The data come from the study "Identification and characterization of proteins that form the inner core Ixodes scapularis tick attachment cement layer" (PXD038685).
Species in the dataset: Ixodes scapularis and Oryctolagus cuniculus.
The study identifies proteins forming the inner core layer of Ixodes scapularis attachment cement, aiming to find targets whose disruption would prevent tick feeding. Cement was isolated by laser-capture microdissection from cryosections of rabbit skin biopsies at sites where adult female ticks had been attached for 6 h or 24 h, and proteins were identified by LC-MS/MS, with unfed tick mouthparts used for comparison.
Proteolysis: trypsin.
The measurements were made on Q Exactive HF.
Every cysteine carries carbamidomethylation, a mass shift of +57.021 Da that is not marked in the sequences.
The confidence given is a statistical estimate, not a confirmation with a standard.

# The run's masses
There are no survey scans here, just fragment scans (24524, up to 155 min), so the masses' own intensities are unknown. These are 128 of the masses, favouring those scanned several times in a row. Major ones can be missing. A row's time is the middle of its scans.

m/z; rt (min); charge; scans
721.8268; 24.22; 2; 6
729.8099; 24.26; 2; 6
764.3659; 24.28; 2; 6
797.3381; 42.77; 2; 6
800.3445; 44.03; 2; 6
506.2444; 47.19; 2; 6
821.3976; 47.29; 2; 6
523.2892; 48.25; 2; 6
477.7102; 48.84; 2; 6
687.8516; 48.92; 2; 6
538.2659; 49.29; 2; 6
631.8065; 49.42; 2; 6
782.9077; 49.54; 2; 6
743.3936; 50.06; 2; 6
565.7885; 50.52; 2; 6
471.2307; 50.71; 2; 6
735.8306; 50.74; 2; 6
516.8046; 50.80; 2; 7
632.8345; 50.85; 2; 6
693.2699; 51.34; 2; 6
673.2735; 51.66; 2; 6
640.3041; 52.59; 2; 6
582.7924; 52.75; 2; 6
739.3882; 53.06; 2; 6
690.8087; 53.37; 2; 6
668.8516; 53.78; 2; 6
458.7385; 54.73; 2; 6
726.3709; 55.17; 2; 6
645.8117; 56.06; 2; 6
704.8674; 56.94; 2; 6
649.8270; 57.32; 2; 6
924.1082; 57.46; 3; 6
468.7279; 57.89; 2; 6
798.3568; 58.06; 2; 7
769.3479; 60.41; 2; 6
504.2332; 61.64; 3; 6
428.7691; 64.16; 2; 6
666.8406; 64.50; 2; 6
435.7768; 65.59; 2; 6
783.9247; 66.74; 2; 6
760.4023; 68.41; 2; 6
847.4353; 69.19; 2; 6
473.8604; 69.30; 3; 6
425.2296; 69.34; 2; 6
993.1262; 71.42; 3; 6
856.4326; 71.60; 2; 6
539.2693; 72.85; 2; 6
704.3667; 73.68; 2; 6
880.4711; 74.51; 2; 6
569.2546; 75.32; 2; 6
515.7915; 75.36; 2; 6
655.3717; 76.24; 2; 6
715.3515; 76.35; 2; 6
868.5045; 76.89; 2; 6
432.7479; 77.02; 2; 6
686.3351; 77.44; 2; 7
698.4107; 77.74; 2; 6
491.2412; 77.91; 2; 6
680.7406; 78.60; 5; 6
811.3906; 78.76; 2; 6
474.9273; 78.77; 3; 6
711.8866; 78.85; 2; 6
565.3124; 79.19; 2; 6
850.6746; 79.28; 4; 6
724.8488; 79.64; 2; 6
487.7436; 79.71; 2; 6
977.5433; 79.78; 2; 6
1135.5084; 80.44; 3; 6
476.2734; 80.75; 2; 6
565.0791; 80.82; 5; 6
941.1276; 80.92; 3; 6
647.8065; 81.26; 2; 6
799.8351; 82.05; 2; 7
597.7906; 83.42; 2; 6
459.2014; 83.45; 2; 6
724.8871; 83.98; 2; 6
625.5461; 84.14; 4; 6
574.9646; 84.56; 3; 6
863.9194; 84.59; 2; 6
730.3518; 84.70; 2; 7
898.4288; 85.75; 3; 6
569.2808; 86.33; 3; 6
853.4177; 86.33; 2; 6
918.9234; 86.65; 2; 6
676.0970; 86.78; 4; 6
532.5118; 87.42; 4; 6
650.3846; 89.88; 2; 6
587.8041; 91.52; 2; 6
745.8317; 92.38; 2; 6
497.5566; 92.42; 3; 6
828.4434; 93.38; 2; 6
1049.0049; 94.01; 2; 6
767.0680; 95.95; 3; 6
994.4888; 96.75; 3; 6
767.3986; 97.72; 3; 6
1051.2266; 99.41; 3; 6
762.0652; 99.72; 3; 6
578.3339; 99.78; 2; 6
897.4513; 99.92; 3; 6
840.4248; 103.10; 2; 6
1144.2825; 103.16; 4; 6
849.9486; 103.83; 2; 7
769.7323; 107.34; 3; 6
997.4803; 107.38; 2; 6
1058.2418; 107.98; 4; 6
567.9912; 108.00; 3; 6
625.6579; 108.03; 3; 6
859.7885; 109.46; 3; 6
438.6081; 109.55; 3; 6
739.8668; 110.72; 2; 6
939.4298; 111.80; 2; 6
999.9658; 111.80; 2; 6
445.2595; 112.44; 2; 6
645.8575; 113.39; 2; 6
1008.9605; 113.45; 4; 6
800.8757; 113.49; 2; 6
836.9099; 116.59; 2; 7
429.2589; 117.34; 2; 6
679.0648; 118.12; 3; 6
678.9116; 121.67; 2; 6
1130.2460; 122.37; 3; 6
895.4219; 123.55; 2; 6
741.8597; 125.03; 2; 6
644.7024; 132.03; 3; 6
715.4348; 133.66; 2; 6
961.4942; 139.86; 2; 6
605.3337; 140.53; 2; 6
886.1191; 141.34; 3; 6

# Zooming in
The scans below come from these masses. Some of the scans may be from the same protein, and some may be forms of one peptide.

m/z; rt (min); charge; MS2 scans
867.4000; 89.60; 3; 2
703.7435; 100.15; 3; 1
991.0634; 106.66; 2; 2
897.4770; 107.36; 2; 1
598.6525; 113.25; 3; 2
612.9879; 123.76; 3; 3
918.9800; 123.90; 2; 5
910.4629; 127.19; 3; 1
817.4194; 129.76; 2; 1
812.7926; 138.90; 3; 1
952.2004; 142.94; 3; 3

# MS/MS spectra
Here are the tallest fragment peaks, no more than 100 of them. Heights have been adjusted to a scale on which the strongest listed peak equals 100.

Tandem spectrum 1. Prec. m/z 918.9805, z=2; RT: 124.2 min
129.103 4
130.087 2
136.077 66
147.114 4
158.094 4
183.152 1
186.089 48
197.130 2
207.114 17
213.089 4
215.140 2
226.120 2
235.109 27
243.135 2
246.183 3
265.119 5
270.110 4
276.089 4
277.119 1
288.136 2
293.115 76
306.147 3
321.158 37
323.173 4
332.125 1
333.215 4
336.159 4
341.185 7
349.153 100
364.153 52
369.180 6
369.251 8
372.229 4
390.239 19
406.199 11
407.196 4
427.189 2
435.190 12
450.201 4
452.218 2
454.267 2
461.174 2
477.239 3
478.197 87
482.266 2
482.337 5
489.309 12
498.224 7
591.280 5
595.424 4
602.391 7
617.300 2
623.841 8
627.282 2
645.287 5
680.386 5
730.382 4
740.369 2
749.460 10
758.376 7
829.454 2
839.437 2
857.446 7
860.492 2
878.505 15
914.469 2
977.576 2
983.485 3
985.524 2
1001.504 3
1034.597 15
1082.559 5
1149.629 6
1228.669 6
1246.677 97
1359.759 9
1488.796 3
Proposed sequence: [+43.0058]-AAYELPDGVEFLVGSVK - fairly confident, 85%
Source protein: Cuticular protein, putative (IscW_ISCW006422, B7PLC7)
Explained peaks:
m/z 349.153: b3
m/z 1246.677: y12
m/z 478.197: b4
m/z 293.115: int. YE
m/z 136.077: immonium Y
m/z 364.153: int. AYE
m/z 186.089: b2
m/z 321.158: a3
m/z 235.109: int. AY
m/z 390.239: y4
m/z 207.114: int. AY-CO
m/z 1034.597: y10
m/z 878.505: y8
m/z 489.309: y5
m/z 406.199: int. YEL
m/z 749.460: y7
m/z 1359.759: y13
m/z 623.841: y12(2+)
m/z 498.224: int. PDGVE
m/z 602.391: y6
m/z 1228.669: y12-H2O
m/z 369.180: int. PDGV
m/z 1149.629: y11
m/z 591.280: b5
m/z 265.119: int. YE-CO
m/z 680.386: y13(2+)
m/z 147.114: y1
m/z 270.110: int. PDG
m/z 450.201: a4
m/z 129.103: y1-H2O
m/z 213.089: int. PD
m/z 372.229: y4-H2O
m/z 158.094: a2
m/z 333.215: y3
m/z 246.183: y2
m/z 1488.796: y14
m/z 477.239: int. AYEL
m/z 977.576: y9
m/z 130.087: y1-NH3
m/z 243.135: int. EL
m/z 215.140: int. EL-CO
m/z 860.492: y8-H2O
m/z 277.119: int. EF

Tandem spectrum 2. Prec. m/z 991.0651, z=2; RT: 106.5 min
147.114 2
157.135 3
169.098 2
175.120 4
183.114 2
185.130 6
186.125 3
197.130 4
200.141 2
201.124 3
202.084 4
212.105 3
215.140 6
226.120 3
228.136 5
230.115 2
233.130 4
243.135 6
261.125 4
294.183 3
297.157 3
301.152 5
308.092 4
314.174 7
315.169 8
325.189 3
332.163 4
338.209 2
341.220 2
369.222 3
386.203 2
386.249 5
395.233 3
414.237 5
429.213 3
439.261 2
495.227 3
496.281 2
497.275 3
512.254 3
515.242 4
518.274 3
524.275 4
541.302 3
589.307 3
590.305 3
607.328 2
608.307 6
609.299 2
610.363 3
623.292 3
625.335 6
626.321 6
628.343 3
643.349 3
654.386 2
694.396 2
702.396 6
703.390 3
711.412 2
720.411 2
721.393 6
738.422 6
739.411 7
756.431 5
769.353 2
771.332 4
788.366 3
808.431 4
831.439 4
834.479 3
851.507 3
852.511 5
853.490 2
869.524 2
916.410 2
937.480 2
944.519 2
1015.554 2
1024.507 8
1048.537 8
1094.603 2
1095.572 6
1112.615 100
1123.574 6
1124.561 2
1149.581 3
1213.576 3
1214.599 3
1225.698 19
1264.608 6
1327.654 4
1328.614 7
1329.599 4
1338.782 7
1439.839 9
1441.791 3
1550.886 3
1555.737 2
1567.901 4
Proposed sequence: ISNVQTLIPALELANTQR - confident, 99%
Source protein: Heat shock protein 60 (8050439, B7PEV0)
Explained peaks:
m/z 1112.615: y10
m/z 1225.698: y11
m/z 1439.839: y13
m/z 315.169: b3
m/z 314.174: int. ALE
m/z 739.411: b7-NH3
m/z 1338.782: y12
m/z 625.335: b6-H2O
m/z 185.130: int. AL
m/z 215.140: int. TL
m/z 702.396: y6
m/z 738.422: b7-H2O
m/z 1095.572: y10-NH3
m/z 626.321: b6-NH3
m/z 243.135: int. LE
m/z 301.152: int. SNV
m/z 228.136: int. VQ
m/z 756.431: b7
m/z 414.237: b4
m/z 197.130: int. TL-H2O
m/z 831.439: y7
m/z 175.120: y1
m/z 202.084: int. SN
m/z 1567.901: y14
m/z 643.349: b6
m/z 518.274: y4
m/z 201.124: b2
m/z 851.507: b8-H2O
m/z 212.105: int. QT-H2O
m/z 157.135: int. AL-CO
m/z 589.307: y5
m/z 429.213: int. SNVQ
m/z 297.157: b3-H2O
m/z 1550.886: y14-NH3
m/z 169.098: int. PA
m/z 1015.554: y9
m/z 200.141: int. VQ-CO
m/z 230.115: int. QT
m/z 1094.603: y10-H2O
m/z 183.114: b2-H2O
m/z 944.519: y8
m/z 869.524: b8
m/z 720.411: y13(2+)
m/z 711.412: y13-H2O(2+)

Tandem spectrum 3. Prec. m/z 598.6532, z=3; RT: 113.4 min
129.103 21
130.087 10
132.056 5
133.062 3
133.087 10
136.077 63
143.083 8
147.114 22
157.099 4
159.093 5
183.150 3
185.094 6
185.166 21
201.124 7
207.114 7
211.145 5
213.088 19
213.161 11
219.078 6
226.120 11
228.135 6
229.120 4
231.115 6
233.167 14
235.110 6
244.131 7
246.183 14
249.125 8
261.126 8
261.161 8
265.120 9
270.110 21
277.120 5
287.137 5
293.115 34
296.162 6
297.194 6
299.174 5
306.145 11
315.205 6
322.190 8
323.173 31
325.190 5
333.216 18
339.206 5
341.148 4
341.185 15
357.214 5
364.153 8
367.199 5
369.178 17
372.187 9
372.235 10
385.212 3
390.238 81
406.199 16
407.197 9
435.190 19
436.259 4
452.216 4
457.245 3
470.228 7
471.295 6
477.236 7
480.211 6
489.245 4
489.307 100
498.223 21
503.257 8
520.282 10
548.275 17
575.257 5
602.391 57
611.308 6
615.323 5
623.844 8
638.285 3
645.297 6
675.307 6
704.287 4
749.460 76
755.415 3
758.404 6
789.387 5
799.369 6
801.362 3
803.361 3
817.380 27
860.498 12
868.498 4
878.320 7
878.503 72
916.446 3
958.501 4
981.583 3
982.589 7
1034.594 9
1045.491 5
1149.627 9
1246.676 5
Compared with scan 1, this peptide measures about 43.01 Da lighter. Recurring here: that scan's y5, y6, y7, y8, y10, y11, y12 and y12(2+). Shifted by that mass: scan 1's b2 to 143.083, b3 to 306.145, b4 to 435.190, b5 to 548.275.
Proposed sequence: AAYELPDGVEFLVGSVK - confident, 99%
Source protein: Cuticular protein, putative (IscW_ISCW006422, B7PLC7)
Explained peaks:
m/z 489.307: y5
m/z 390.238: y4
m/z 749.460: y7
m/z 878.503: y8
m/z 136.077: immonium Y
m/z 602.391: y6
m/z 293.115: int. YE
m/z 817.380: b8
m/z 147.114: y1
m/z 270.110: int. PDG
m/z 498.223: int. PDGVE
m/z 185.166: int. LV-CO
m/z 129.103: y1-H2O
m/z 213.088: int. PD
m/z 435.190: b4
m/z 333.216: y3
m/z 548.275: b5
m/z 369.178: int. PDGV
m/z 406.199: int. YEL
m/z 246.183: y2
m/z 233.167: int. FL-CO
m/z 860.498: y8-H2O
m/z 306.145: b3
m/z 213.161: int. LV
m/z 226.120: int. VGS-H2O
m/z 520.282: a5
m/z 130.087: y1-NH3
m/z 407.197: a4
m/z 265.120: int. YE-CO
m/z 1034.594: y10
m/z 1149.627: y11
m/z 143.083: b2
m/z 623.844: y12(2+)
m/z 364.153: int. AYE
m/z 249.125: int. EF-CO
m/z 261.161: int. FL
m/z 503.257: int. YELP
m/z 201.124: int. VE-CO
m/z 207.114: int. AY-CO
m/z 477.236: int. AYEL
m/z 244.131: int. VGS
m/z 315.205: y3-H2O
m/z 185.094: int. PD-CO
m/z 799.369: b8-H2O
m/z 471.295: y5-H2O
m/z 235.110: int. AY
m/z 645.297: int. PDGVEF
m/z 1045.491: b10
m/z 789.387: a8
m/z 277.120: int. EF
m/z 1246.676: y12
m/z 357.214: int. LVGS
m/z 615.323: y12-NH3(2+)
m/z 211.145: int. LP
m/z 229.120: int. VE
m/z 157.099: int. GV
m/z 916.446: b9
m/z 183.150: int. LP-CO

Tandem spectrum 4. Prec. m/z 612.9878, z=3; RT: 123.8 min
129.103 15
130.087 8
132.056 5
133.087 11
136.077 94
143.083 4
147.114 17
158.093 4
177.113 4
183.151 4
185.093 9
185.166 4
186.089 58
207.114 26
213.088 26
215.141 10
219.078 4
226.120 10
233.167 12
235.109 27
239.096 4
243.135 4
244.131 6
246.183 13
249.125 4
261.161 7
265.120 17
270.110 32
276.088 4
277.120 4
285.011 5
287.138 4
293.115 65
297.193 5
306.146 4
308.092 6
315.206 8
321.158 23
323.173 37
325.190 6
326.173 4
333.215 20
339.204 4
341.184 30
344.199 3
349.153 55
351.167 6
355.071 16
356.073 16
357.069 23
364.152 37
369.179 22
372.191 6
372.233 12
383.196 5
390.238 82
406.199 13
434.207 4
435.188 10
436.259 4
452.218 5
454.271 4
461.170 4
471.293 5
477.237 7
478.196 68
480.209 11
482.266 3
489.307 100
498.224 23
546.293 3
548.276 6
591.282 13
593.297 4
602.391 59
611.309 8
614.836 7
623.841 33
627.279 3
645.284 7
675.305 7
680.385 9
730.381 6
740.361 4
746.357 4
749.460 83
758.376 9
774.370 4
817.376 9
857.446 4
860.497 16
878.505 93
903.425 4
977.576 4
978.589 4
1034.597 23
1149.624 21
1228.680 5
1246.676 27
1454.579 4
The same neutral mass as scan 1, in a different charge state and at about the same time. Shared peaks include that scan's y7, y8, y9, y10, y11, y12, y12(2+) and y13(2+).
Proposed sequence: [+43.0058]-AAYELPDGVEFLVGSVK - fairly confident, 85%
Source protein: Cuticular protein, putative (IscW_ISCW006422, B7PLC7)
Explained peaks:
m/z 489.307: y5
m/z 136.077: immonium Y
m/z 878.505: y8
m/z 749.460: y7
m/z 390.238: y4
m/z 478.196: b4
m/z 293.115: int. YE
m/z 602.391: y6
m/z 186.089: b2
m/z 349.153: b3
m/z 364.152: int. AYE
m/z 623.841: y12(2+)
m/z 270.110: int. PDG
m/z 235.109: int. AY
m/z 1246.676: y12
m/z 207.114: int. AY-CO
m/z 213.088: int. PD
m/z 1034.597: y10
m/z 498.224: int. PDGVE
m/z 321.158: a3
m/z 369.179: int. PDGV
m/z 1149.624: y11
m/z 333.215: y3
m/z 147.114: y1
m/z 265.120: int. YE-CO
m/z 860.497: y8-H2O
m/z 129.103: y1-H2O
m/z 406.199: int. YEL
m/z 591.282: b5
m/z 246.183: y2
m/z 233.167: int. FL-CO
m/z 215.141: int. EL-CO
m/z 226.120: int. VGS-H2O
m/z 185.093: int. PD-CO
m/z 680.385: y13(2+)
m/z 130.087: y1-NH3
m/z 315.206: y3-H2O
m/z 261.161: int. FL
m/z 614.836: y12-H2O(2+)
m/z 477.237: int. AYEL
m/z 244.131: int. VGS
m/z 471.293: y5-H2O
m/z 383.196: int. LPDG
m/z 243.135: int. EL
m/z 249.125: int. EF-CO
m/z 158.093: a2
m/z 277.120: int. EF
m/z 326.173: int. LPD
m/z 977.576: y9

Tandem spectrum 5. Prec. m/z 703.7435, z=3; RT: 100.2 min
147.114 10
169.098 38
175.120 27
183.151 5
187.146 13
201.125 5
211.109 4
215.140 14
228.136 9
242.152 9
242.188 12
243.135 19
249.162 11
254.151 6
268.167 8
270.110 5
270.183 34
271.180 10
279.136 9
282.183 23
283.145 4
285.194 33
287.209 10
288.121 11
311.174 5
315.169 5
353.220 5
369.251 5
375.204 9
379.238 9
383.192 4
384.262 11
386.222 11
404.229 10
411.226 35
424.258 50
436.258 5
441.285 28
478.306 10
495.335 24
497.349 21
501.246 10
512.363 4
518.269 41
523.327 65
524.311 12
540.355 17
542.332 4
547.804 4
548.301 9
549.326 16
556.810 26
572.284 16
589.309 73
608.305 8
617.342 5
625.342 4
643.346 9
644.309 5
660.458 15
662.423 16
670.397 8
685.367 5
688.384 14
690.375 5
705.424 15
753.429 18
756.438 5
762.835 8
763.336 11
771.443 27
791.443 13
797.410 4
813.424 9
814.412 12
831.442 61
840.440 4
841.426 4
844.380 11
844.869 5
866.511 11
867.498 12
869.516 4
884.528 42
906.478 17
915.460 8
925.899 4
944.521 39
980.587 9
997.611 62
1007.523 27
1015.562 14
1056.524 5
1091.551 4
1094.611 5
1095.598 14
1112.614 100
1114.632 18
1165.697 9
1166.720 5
Against scan 2, the neutral mass is about 128.09 Da heavier. Recurring here: scan 2's y1, y4, y5, y7, y8, y9 and y10. Moved by the same mass: scan 2's b4 to 542.332 (b5 here), b6 to 771.443 (b7 here), b7 to 884.528 (b8 here), b8 to 997.611 (b9 here).
Proposed sequence: KISNVQTLIPALELANTQR - confident, 99%
Source protein: Heat shock protein 60 (8050439, B7PEV0)
Explained peaks:
m/z 1112.614: y10
m/z 589.309: y5
m/z 997.611: b9
m/z 831.442: y7
m/z 884.528: b8
m/z 518.269: y4
m/z 944.521: y8
m/z 169.098: int. PA
m/z 411.226: int. PALE
m/z 771.443: b7
m/z 175.120: y1
m/z 556.810: y10(2+)
m/z 282.183: int. IPA
m/z 243.135: int. LE
m/z 753.429: b7-H2O
m/z 572.284: y5-NH3
m/z 1095.598: y10-NH3
m/z 1015.562: y9
m/z 215.140: int. TL
m/z 187.146: int. TL-CO
m/z 814.412: y7-NH3
m/z 867.498: b8-NH3
m/z 524.311: int. PALEL
m/z 242.188: b2
m/z 866.511: b8-H2O
m/z 386.222: b7(2+)
m/z 404.229: y3
m/z 501.246: y4-NH3
m/z 548.301: y10-NH3(2+)
m/z 980.587: b9-NH3
m/z 1165.697: b11
m/z 813.424: y7-H2O
m/z 228.136: int. VQ
m/z 670.397: b6
m/z 201.125: int. IS
m/z 685.367: y6-NH3
m/z 1094.611: y10-H2O
m/z 315.169: int. ISN
m/z 547.804: y10-H2O(2+)
m/z 542.332: b5

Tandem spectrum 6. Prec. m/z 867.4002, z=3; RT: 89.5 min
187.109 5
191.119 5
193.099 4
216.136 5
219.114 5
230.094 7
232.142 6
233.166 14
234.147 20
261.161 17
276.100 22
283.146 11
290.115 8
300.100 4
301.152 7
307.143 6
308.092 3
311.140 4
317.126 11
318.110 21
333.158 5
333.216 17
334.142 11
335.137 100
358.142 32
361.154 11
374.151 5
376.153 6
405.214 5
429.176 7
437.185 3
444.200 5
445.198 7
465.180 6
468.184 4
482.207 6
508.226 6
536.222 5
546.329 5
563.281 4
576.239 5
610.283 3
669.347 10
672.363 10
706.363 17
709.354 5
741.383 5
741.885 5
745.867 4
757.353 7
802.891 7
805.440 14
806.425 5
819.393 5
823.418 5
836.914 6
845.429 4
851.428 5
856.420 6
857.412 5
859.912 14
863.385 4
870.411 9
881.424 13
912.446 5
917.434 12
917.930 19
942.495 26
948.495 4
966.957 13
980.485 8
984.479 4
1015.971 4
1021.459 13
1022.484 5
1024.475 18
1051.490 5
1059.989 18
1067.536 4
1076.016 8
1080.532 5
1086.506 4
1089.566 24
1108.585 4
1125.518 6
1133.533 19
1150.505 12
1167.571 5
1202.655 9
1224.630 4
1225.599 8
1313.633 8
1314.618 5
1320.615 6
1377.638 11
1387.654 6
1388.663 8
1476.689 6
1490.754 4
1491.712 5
Proposed sequence: NGYFADVDNNCQIFHVCNVVSK - confident, 99%
Source protein: Cuticular protein, putative (IscW_ISCW006422, B7PLC7)
Explained peaks:
m/z 335.137: b3
m/z 942.495: y8
m/z 1089.566: y9
m/z 318.110: b3-NH3
m/z 234.147: y2
m/z 1133.533: y19(2+)
m/z 917.930: y15(2+) isotope
m/z 1024.475: y17(2+)
m/z 1059.989: y18(2+)
m/z 333.216: y3
m/z 706.363: y6
m/z 261.161: int. IF
m/z 233.166: int. IF-CO
m/z 805.440: y7
m/z 859.912: y14(2+)
m/z 966.957: y16(2+)
m/z 917.434: y15(2+)
m/z 334.142: int. FAD
m/z 317.126: b3-H2O
m/z 283.146: int. YF-CO
m/z 1202.655: y10
m/z 802.891: y13(2+)
m/z 307.143: a3
m/z 465.180: b4-NH3
m/z 482.207: b4
m/z 546.329: y5
m/z 187.109: int. VS
m/z 536.222: b5-NH3
m/z 191.119: int. FA-CO
m/z 219.114: int. FA
m/z 216.136: y2-H2O
m/z 374.151: int. VCN
m/z 1051.490: y18-NH3(2+)
m/z 745.867: y12(2+)
m/z 1490.754: y12
m/z 311.140: int. YF
m/z 1015.971: y17-NH3(2+)

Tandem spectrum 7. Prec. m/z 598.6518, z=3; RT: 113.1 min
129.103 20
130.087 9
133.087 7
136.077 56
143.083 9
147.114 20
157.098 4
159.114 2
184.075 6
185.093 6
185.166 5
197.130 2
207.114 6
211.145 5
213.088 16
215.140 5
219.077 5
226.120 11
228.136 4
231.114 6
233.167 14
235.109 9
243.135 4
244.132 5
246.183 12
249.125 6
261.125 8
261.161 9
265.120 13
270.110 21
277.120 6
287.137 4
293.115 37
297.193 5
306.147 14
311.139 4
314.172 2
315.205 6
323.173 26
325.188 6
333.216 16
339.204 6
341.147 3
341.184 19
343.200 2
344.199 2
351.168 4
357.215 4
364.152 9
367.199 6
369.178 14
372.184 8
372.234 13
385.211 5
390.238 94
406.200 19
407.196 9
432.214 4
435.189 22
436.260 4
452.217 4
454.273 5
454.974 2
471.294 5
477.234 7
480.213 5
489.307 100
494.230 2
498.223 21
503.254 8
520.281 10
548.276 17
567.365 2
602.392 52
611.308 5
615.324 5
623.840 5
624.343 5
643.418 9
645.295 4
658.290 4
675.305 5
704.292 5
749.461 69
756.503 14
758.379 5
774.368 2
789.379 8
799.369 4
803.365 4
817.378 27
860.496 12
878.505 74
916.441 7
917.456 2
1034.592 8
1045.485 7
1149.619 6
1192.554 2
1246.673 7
The same precursor as scan 3 and at about the same time. Recurring here: scan 3's y5, y6, y7, y8, y10, y11, y12 and y12(2+).
Proposed sequence: AAYELPDGVEFLVGSVK - confident, 99%
Source protein: Cuticular protein, putative (IscW_ISCW006422, B7PLC7)
Explained peaks:
m/z 489.307: y5
m/z 390.238: y4
m/z 878.505: y8
m/z 749.461: y7
m/z 136.077: immonium Y
m/z 602.392: y6
m/z 293.115: int. YE
m/z 817.378: b8
m/z 435.189: b4
m/z 498.223: int. PDGVE
m/z 270.110: int. PDG
m/z 129.103: y1-H2O
m/z 147.114: y1
m/z 406.200: int. YEL
m/z 548.276: b5
m/z 213.088: int. PD
m/z 333.216: y3
m/z 369.178: int. PDGV
m/z 306.147: b3
m/z 233.167: int. FL-CO
m/z 265.120: int. YE-CO
m/z 860.496: y8-H2O
m/z 246.183: y2
m/z 226.120: int. VGS-H2O
m/z 520.281: a5
m/z 130.087: y1-NH3
m/z 261.161: int. FL
m/z 235.109: int. AY
m/z 143.083: b2
m/z 407.196: a4
m/z 364.152: int. AYE
m/z 1034.592: y10
m/z 503.254: int. YELP
m/z 789.379: a8
m/z 1045.485: b10
m/z 477.234: int. AYEL
m/z 916.441: b9
m/z 1246.673: y12
m/z 185.093: int. PD-CO
m/z 207.114: int. AY-CO
m/z 315.205: y3-H2O
m/z 249.125: int. EF-CO
m/z 277.120: int. EF
m/z 1149.619: y11
m/z 244.132: int. VGS
m/z 615.324: y12-NH3(2+)
m/z 624.343: y12(2+) isotope
m/z 623.840: y12(2+)
m/z 211.145: int. LP
m/z 471.294: y5-H2O
m/z 215.140: int. EL-CO
m/z 645.295: int. PDGVEF
m/z 243.135: int. EL
m/z 157.098: int. GV
m/z 799.369: b8-H2O
m/z 357.215: int. LVGS
m/z 1192.554: b11
m/z 343.200: int. VGSV

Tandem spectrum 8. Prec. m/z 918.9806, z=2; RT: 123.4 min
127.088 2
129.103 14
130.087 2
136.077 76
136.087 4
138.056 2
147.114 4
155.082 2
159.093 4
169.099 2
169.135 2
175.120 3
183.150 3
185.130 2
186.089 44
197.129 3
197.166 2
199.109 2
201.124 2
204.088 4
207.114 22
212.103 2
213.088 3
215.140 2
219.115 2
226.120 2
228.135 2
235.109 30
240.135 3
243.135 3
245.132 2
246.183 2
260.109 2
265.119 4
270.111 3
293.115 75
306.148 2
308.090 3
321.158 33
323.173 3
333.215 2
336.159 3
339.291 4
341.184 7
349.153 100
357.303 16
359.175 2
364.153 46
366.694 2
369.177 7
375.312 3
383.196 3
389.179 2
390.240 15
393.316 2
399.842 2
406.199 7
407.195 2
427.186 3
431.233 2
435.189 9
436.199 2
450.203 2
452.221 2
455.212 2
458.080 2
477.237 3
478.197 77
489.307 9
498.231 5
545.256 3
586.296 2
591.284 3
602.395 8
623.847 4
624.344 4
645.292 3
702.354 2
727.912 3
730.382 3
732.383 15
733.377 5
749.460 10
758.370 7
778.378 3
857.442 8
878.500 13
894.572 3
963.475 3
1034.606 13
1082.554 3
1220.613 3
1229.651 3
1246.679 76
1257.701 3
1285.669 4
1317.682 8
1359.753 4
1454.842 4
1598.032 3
Same precursor as scan 1. The peaks in common include that scan's y5, y6, y7, y8, y10, y12, y12(2+) and y13.
Proposed sequence: [+43.0058]-AAYELPDGVEFLVGSVK - fairly confident, 90%
Source protein: Cuticular protein, putative (IscW_ISCW006422, B7PLC7)
Explained peaks:
m/z 349.153: b3
m/z 478.197: b4
m/z 1246.679: y12
m/z 136.077: immonium Y
m/z 293.115: int. YE
m/z 364.153: int. AYE
m/z 186.089: b2
m/z 321.158: a3
m/z 235.109: int. AY
m/z 207.114: int. AY-CO
m/z 390.240: y4
m/z 129.103: y1-H2O
m/z 878.500: y8
m/z 1034.606: y10
m/z 749.460: y7
m/z 489.307: y5
m/z 602.395: y6
m/z 406.199: int. YEL
m/z 369.177: int. PDGV
m/z 147.114: y1
m/z 265.119: int. YE-CO
m/z 624.344: y12(2+) isotope
m/z 623.847: y12(2+)
m/z 1359.753: y13
m/z 645.292: int. PDGVEF
m/z 213.088: int. PD
m/z 243.135: int. EL
m/z 477.237: int. AYEL
m/z 270.111: int. PDG
m/z 591.284: b5
m/z 1229.651: y12-NH3
m/z 383.196: int. LPDG
m/z 130.087: y1-NH3
m/z 215.140: int. EL-CO
m/z 333.215: y3
m/z 246.183: y2
m/z 450.203: a4

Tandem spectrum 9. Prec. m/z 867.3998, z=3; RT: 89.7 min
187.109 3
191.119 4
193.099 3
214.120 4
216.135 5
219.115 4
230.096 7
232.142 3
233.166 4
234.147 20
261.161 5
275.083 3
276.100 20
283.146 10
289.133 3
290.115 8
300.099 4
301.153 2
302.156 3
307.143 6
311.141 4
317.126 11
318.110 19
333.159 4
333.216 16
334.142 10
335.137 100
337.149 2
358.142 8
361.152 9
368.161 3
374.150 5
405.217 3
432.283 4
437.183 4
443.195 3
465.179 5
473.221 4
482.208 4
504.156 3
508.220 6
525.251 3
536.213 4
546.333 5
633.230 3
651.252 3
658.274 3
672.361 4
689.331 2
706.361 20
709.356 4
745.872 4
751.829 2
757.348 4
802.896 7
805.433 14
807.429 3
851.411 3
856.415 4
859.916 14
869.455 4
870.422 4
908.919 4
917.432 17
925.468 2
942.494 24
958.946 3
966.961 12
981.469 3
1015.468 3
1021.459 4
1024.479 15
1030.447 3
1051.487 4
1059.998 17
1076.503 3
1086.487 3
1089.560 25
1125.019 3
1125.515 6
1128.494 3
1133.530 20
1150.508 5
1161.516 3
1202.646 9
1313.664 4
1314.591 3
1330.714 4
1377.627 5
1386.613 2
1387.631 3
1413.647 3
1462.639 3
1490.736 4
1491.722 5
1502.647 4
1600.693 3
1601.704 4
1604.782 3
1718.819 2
Same precursor as scan 6 and at about the same time. The peaks in common include that scan's y12(2+), y13(2+), y14(2+), y15(2+), y16(2+), y17(2+), y18(2+) and y19(2+).
Proposed sequence: NGYFADVDNNCQIFHVCNVVSK - confident, 99%
Source protein: Cuticular protein, putative (IscW_ISCW006422, B7PLC7)
Explained peaks:
m/z 335.137: b3
m/z 1089.560: y9
m/z 942.494: y8
m/z 706.361: y6
m/z 234.147: y2
m/z 1133.530: y19(2+)
m/z 318.110: b3-NH3
m/z 1059.998: y18(2+)
m/z 917.432: y15(2+)
m/z 333.216: y3
m/z 1024.479: y17(2+)
m/z 859.916: y14(2+)
m/z 805.433: y7
m/z 966.961: y16(2+)
m/z 317.126: b3-H2O
m/z 334.142: int. FAD
m/z 283.146: int. YF-CO
m/z 1202.646: y10
m/z 802.896: y13(2+)
m/z 307.143: a3
m/z 1125.515: y19-NH3(2+) isotope
m/z 546.333: y5
m/z 216.135: y2-H2O
m/z 261.161: int. IF
m/z 465.179: b4-NH3
m/z 374.150: int. VCN
m/z 1490.736: y12
m/z 233.166: int. IF-CO
m/z 191.119: int. FA-CO
m/z 1051.487: y18-NH3(2+)
m/z 1330.714: y11
m/z 214.120: int. NV
m/z 473.221: int. VCNV
m/z 482.208: b4
m/z 219.115: int. FA
m/z 908.919: y15-NH3(2+)
m/z 745.872: y12(2+)
m/z 432.283: y4
m/z 311.141: int. YF
m/z 187.109: int. VS
m/z 1125.019: y19-NH3(2+)
m/z 368.161: int. GYF
m/z 443.195: int. VDNN
m/z 851.411: y14-NH3(2+)
m/z 1015.468: y17-H2O(2+)
m/z 1604.782: y13
m/z 504.156: int. DNNC
m/z 275.083: int. NC
m/z 651.252: b6-NH3
m/z 925.468: y8-NH3
m/z 1718.819: y14
m/z 689.331: y6-NH3

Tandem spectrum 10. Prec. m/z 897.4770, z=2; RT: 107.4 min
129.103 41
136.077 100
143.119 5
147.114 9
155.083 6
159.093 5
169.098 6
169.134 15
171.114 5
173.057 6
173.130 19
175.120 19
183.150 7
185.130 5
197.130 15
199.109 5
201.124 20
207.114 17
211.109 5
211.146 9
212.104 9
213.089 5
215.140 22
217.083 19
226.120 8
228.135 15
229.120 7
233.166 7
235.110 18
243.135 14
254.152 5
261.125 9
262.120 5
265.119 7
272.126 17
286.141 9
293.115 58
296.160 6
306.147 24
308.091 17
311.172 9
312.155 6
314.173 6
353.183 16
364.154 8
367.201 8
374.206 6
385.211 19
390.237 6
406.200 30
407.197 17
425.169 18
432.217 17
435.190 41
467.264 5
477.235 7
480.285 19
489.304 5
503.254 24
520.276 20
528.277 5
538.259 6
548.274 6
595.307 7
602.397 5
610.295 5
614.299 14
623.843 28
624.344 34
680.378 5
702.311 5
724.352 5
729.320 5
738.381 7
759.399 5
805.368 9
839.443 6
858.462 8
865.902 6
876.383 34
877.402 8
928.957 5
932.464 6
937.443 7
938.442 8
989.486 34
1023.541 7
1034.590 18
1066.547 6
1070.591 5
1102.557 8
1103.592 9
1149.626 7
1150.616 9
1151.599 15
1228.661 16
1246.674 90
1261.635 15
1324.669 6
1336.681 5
Same neutral mass as scan 3, at another charge, but 6 min earlier. Shared peaks include that scan's y1, y4, y5, y6, y10, y11, y12 and y12(2+).
Proposed sequence: AAYELPDGVEFLVGSVK - confident, 99%
Source protein: Cuticular protein, putative (IscW_ISCW006422, B7PLC7)
Explained peaks:
m/z 136.077: immonium Y
m/z 1246.674: y12
m/z 435.190: b4
m/z 129.103: y1-H2O
m/z 624.344: y12(2+) isotope
m/z 406.200: int. YEL
m/z 623.843: y12(2+)
m/z 503.254: int. YELP
m/z 306.147: b3
m/z 520.276: a5
m/z 480.285: y9-H2O(2+)
m/z 1034.590: y10
m/z 407.197: a4
m/z 272.126: int. DGV
m/z 1228.661: y12-H2O
m/z 147.114: y1
m/z 286.141: int. GVE
m/z 364.154: int. AYE
m/z 1149.626: y11
m/z 477.235: int. AYEL
m/z 390.237: y4
m/z 548.274: b5
m/z 680.378: y13(2+)
m/z 489.304: y5
m/z 602.397: y6

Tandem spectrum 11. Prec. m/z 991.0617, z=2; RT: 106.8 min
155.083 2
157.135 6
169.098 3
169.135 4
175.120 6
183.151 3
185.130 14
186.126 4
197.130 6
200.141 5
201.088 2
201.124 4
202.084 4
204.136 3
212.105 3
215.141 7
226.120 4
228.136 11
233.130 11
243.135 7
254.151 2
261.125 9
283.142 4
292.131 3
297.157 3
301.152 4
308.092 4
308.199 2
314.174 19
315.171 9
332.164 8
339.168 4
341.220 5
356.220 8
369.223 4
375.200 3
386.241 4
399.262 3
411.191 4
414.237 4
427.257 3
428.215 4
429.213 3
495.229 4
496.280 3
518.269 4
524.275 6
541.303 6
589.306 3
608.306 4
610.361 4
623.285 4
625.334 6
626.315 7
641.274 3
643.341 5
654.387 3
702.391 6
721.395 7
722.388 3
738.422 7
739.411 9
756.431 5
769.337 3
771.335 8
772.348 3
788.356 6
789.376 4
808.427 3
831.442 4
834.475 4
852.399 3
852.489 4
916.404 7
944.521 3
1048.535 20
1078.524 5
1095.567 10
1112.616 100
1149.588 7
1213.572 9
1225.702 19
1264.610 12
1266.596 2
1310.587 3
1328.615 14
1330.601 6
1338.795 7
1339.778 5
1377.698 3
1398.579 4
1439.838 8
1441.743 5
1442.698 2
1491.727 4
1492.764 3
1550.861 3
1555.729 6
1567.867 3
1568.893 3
The same precursor as scan 2 and at about the same time. The peaks in common include that scan's y6, y7, y8, y10, y11, y12, y13 and y14.
Proposed sequence: ISNVQTLIPALELANTQR - confident, 99%
Source protein: Heat shock protein 60 (8050439, B7PEV0)
Explained peaks:
m/z 1112.616: y10
m/z 314.174: int. ALE
m/z 1225.702: y11
m/z 1095.567: y10-NH3
m/z 739.411: b7-NH3
m/z 315.171: b3
m/z 1439.838: y13
m/z 356.220: int. LEL
m/z 1338.795: y12
m/z 738.422: b7-H2O
m/z 626.315: b6-NH3
m/z 175.120: y1
m/z 524.275: b5-H2O
m/z 702.391: y6
m/z 625.334: b6-H2O
m/z 643.341: b6
m/z 756.431: b7
m/z 414.237: b4
m/z 386.241: a4
m/z 428.215: int. ELAN
m/z 283.142: int. SNV-H2O
m/z 301.152: int. SNV
m/z 852.489: b8-NH3
m/z 518.269: y4
m/z 831.442: y7
m/z 201.124: b2
m/z 297.157: b3-H2O
m/z 944.521: y8
m/z 429.213: int. SNVQ
m/z 1567.867: y14
m/z 589.306: y5
m/z 427.257: int. ALEL
m/z 1550.861: y14-NH3

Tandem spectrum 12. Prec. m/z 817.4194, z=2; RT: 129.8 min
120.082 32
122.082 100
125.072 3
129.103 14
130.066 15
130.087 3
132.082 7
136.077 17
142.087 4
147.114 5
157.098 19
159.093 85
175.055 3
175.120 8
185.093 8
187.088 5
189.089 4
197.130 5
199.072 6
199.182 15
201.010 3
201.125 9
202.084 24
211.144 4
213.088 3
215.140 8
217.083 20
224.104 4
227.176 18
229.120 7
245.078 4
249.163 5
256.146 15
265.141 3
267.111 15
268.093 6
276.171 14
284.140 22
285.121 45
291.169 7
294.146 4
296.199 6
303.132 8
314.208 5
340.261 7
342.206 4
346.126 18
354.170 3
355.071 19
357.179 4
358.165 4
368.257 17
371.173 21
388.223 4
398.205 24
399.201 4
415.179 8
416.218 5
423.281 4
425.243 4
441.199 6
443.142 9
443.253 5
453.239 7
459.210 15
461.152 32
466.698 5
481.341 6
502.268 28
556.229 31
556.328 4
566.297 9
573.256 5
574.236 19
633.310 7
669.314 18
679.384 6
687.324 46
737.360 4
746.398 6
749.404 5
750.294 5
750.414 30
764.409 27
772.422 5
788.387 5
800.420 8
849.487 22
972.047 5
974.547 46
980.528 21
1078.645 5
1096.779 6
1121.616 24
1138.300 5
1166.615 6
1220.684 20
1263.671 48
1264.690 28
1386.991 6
Proposed sequence: SPWPWMVAIFQGSK - confident, 99%
Source protein: Coagulation factor, putative (8028246, B7PDD5)
Explained peaks:
m/z 159.093: immonium W
m/z 1263.671: y11
m/z 120.082: immonium F
m/z 750.414: y7
m/z 849.487: y8
m/z 371.173: b3
m/z 980.528: y9
m/z 157.098: a2
m/z 129.103: y1-H2O
m/z 566.297: y5
m/z 185.093: b2
m/z 415.179: int. PWM
m/z 291.169: y3
m/z 679.384: y6
m/z 1166.615: y10
m/z 147.114: y1
m/z 425.243: y8(2+)
m/z 130.087: y1-NH3

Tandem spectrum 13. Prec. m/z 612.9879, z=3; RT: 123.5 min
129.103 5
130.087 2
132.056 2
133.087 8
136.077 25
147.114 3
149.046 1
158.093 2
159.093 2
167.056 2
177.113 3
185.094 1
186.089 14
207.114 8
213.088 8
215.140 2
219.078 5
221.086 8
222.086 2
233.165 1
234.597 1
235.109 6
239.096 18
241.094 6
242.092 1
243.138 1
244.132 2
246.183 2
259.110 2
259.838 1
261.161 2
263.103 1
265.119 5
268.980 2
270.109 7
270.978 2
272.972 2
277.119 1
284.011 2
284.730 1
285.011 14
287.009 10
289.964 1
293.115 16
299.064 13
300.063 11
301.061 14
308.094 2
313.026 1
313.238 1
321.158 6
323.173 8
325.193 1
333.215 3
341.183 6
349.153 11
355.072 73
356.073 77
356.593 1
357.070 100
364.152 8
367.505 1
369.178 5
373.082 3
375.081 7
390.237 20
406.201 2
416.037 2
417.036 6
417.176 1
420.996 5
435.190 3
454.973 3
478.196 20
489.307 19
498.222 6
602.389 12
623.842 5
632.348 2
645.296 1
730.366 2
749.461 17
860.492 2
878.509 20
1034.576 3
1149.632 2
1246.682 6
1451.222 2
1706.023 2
The same precursor as scan 4 and at about the same time. Shared peaks include scan 4's y4, y5, y6, y7, y8, y11, y12 and y12(2+).
Proposed sequence: [+43.0058]-AAYELPDGVEFLVGSVK - fairly confident, 85%
Source protein: Cuticular protein, putative (IscW_ISCW006422, B7PLC7)
Explained peaks:
m/z 136.077: immonium Y
m/z 878.509: y8
m/z 478.196: b4
m/z 390.237: y4
m/z 489.307: y5
m/z 749.461: y7
m/z 186.089: b2
m/z 602.389: y6
m/z 349.153: b3
m/z 364.152: int. AYE
m/z 270.109: int. PDG
m/z 498.222: int. PDGVE
m/z 1246.682: y12
m/z 321.158: a3
m/z 369.178: int. PDGV
m/z 129.103: y1-H2O
m/z 623.842: y12(2+)
m/z 147.114: y1
m/z 333.215: y3
m/z 406.201: int. YEL
m/z 1149.632: y11
m/z 860.492: y8-H2O
m/z 130.087: y1-NH3
m/z 244.132: int. VGS
m/z 246.183: y2
m/z 158.093: a2
m/z 645.296: int. PDGVEF

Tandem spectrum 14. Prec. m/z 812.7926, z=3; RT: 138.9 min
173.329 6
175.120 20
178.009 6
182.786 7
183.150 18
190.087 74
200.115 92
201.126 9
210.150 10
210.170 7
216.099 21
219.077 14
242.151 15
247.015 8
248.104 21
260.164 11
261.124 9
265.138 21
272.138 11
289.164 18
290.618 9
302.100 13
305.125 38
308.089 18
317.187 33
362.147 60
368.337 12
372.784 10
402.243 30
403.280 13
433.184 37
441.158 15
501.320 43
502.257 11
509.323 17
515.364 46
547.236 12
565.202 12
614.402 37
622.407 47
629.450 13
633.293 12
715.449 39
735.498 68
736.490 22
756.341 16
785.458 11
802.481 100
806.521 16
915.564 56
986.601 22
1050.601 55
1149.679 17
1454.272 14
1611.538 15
Proposed sequence: [+43.0058]-RPLVIIAEDVDGEALSTLVLNR - leaning, 75%
Source protein: Heat shock protein 60 (8050439, B7PEV0), if the peptide is right
Explained peaks:
m/z 802.481: y7
m/z 200.115: b1
m/z 735.498: b6
m/z 915.564: y8
m/z 1050.601: b9
m/z 622.407: b5
m/z 501.320: y4
m/z 715.449: y6
m/z 614.402: y5
m/z 402.243: y3
m/z 986.601: y9
m/z 175.120: y1
m/z 289.164: y2
m/z 1149.679: b10
m/z 509.323: b4
m/z 806.521: b7
m/z 302.100: int. DGE
m/z 785.458: y7-NH3
m/z 272.138: y2-NH3
m/z 201.126: int. LS

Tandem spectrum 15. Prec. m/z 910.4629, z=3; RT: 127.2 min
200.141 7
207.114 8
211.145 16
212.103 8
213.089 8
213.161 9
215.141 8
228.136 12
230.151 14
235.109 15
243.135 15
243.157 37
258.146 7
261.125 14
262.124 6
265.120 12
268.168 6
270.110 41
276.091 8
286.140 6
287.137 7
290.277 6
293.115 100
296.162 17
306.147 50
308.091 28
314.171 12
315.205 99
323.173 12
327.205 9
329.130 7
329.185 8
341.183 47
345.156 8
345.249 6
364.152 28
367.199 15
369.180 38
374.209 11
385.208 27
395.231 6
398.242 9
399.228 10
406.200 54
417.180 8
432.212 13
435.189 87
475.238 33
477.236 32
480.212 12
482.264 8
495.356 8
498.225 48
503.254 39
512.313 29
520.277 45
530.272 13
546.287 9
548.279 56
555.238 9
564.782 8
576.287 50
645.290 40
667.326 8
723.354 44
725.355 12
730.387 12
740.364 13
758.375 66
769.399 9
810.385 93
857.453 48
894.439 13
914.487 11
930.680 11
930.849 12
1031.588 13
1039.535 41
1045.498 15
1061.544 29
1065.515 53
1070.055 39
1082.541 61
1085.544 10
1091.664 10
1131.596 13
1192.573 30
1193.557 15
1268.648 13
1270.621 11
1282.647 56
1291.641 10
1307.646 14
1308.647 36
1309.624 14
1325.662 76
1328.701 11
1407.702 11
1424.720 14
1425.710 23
Relative to scan 10, this peptide measures about 935.43 Da heavier. The peaks in common include scan 10's b3, b4 and b5. Moved by the same mass: that scan's y1 to 1082.541 (y9 here), y4 to 1325.662 (y12 here), y5 to 1424.720 (y13 here).
Proposed sequence: AAYELPDGVEFLVGSVK[+43.0058]TSFTCPAK - fairly confident, 90%
Source protein: Cuticular protein, putative (IscW_ISCW006422, B7PLC7)
Explained peaks:
m/z 315.205: y3
m/z 810.385: y7
m/z 435.189: b4
m/z 1325.662: y12
m/z 1082.541: y9
m/z 548.279: b5
m/z 406.200: int. YEL
m/z 1065.515: y9-NH3
m/z 576.287: y5
m/z 306.147: b3
m/z 498.225: int. PDGVE
m/z 520.277: a5
m/z 723.354: y6
m/z 270.110: int. PDG
m/z 645.290: int. PDGVEF
m/z 503.254: int. YELP
m/z 369.180: int. PDGV
m/z 1308.647: y12-NH3
m/z 475.238: y4
m/z 477.236: int. AYEL
m/z 1192.573: b11
m/z 364.152: int. AYE
m/z 1045.498: b10
m/z 1307.646: y12-H2O
m/z 1424.720: y13
m/z 530.272: b5-H2O
m/z 1268.648: y11
m/z 1407.702: y13-NH3
m/z 769.399: y14(2+)
m/z 417.180: b4-H2O
m/z 329.130: int. CPA
m/z 200.141: y2-H2O
m/z 286.140: int. GVE

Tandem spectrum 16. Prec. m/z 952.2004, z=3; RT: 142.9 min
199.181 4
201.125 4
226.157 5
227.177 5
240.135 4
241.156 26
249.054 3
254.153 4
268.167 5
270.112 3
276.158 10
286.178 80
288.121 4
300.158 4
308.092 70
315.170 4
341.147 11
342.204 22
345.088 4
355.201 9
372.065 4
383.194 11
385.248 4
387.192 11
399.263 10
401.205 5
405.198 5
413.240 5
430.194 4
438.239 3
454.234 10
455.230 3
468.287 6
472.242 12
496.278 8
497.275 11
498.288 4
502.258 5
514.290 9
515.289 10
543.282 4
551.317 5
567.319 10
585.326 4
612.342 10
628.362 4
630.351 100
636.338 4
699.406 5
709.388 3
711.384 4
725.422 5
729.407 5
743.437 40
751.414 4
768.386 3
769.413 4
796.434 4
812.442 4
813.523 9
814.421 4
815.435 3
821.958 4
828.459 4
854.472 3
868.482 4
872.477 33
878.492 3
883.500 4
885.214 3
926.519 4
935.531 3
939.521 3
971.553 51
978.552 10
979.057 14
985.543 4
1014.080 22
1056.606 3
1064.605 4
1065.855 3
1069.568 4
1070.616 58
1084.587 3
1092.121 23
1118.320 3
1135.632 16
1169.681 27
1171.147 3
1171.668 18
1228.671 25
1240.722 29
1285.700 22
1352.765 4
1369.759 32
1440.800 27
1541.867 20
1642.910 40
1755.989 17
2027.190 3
Proposed sequence: TALLDASGVASLLTTAEAVVVELPKEEK - confident, 99%
Source protein: Heat shock protein 60 (8050439, B7PEV0)
Explained peaks:
m/z 630.351: y5
m/z 286.178: b3
m/z 1070.616: y9
m/z 971.553: y8
m/z 1642.910: y15
m/z 743.437: y6
m/z 872.477: y7
m/z 1369.759: y12
m/z 1240.722: y11
m/z 1440.800: y13
m/z 1169.681: y10
m/z 1228.671: y24(2+)
m/z 1092.121: y21(2+)
m/z 342.204: int. LLD
m/z 1014.080: y19(2+)
m/z 1541.867: y14
m/z 1755.989: y16
m/z 1135.632: y22(2+)
m/z 979.057: y18(2+) isotope
m/z 387.192: y3-H2O
m/z 567.319: b6-H2O
m/z 612.342: y5-H2O
m/z 978.552: y18(2+)
m/z 515.289: y4-H2O
m/z 399.263: b4
m/z 276.158: y2
m/z 514.290: b5
m/z 355.201: int. PKE
m/z 496.278: b5-H2O
m/z 468.287: int. ELPK
m/z 227.177: int. LL
m/z 226.157: int. PK
m/z 413.240: int. ALLD
m/z 725.422: y6-H2O
m/z 268.167: b3-H2O
m/z 405.198: y3
m/z 711.384: b8-H2O
m/z 828.459: b9
m/z 201.125: int. SL
m/z 1352.765: y12-NH3
m/z 385.248: int. ASLL
m/z 926.519: y17-NH3(2+)
m/z 821.958: y15(2+)
m/z 315.170: int. ASGV
m/z 300.158: int. LDA
m/z 585.326: b6
m/z 199.181: int. LL-CO
m/z 1171.147: y23(2+)
m/z 878.492: y16(2+)
m/z 854.472: y7-H2O

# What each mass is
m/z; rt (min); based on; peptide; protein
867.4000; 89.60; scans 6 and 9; NGYFADVDNNCQIFHVCNVVSK; Cuticular protein, putative (B7PLC7)
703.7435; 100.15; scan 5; KISNVQTLIPALELANTQR; Heat shock protein 60 (B7PEV0)
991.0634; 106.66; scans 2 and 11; ISNVQTLIPALELANTQR; Heat shock protein 60 (B7PEV0)
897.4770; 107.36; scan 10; AAYELPDGVEFLVGSVK; Cuticular protein, putative (B7PLC7)
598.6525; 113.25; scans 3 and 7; AAYELPDGVEFLVGSVK; Cuticular protein, putative (B7PLC7)
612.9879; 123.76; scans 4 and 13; [+43.0058]-AAYELPDGVEFLVGSVK; Cuticular protein, putative (B7PLC7)
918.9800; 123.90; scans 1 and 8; [+43.0058]-AAYELPDGVEFLVGSVK; Cuticular protein, putative (B7PLC7)
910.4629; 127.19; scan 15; AAYELPDGVEFLVGSVK[+43.0058]TSFTCPAK; Cuticular protein, putative (B7PLC7)
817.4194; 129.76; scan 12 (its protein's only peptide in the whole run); SPWPWMVAIFQGSK; Coagulation factor, putative (B7PDD5) (rests on one peptide)
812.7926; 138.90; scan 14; [+43.0058]-RPLVIIAEDVDGEALSTLVLNR (uncertain); Heat shock protein 60 (B7PEV0), if the peptide is right
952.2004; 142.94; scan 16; TALLDASGVASLLTTAEAVVVELPKEEK; Heat shock protein 60 (B7PEV0)

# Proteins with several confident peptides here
- Scans 1, 3, 4, 6, 7, 8, 9, 10, 13 and 15: 3 peptides of Cuticular protein, putative (IscW_ISCW006422, B7PLC7). These scans cover residues 58-104 of its 183 residues.
- Scans 2, 5, 11 and 16: 3 peptides of Heat shock protein 60 (8050439, B7PEV0). These scans cover residues 248-266 and 525-552 of its 572 residues. Scan 14 may belong here too.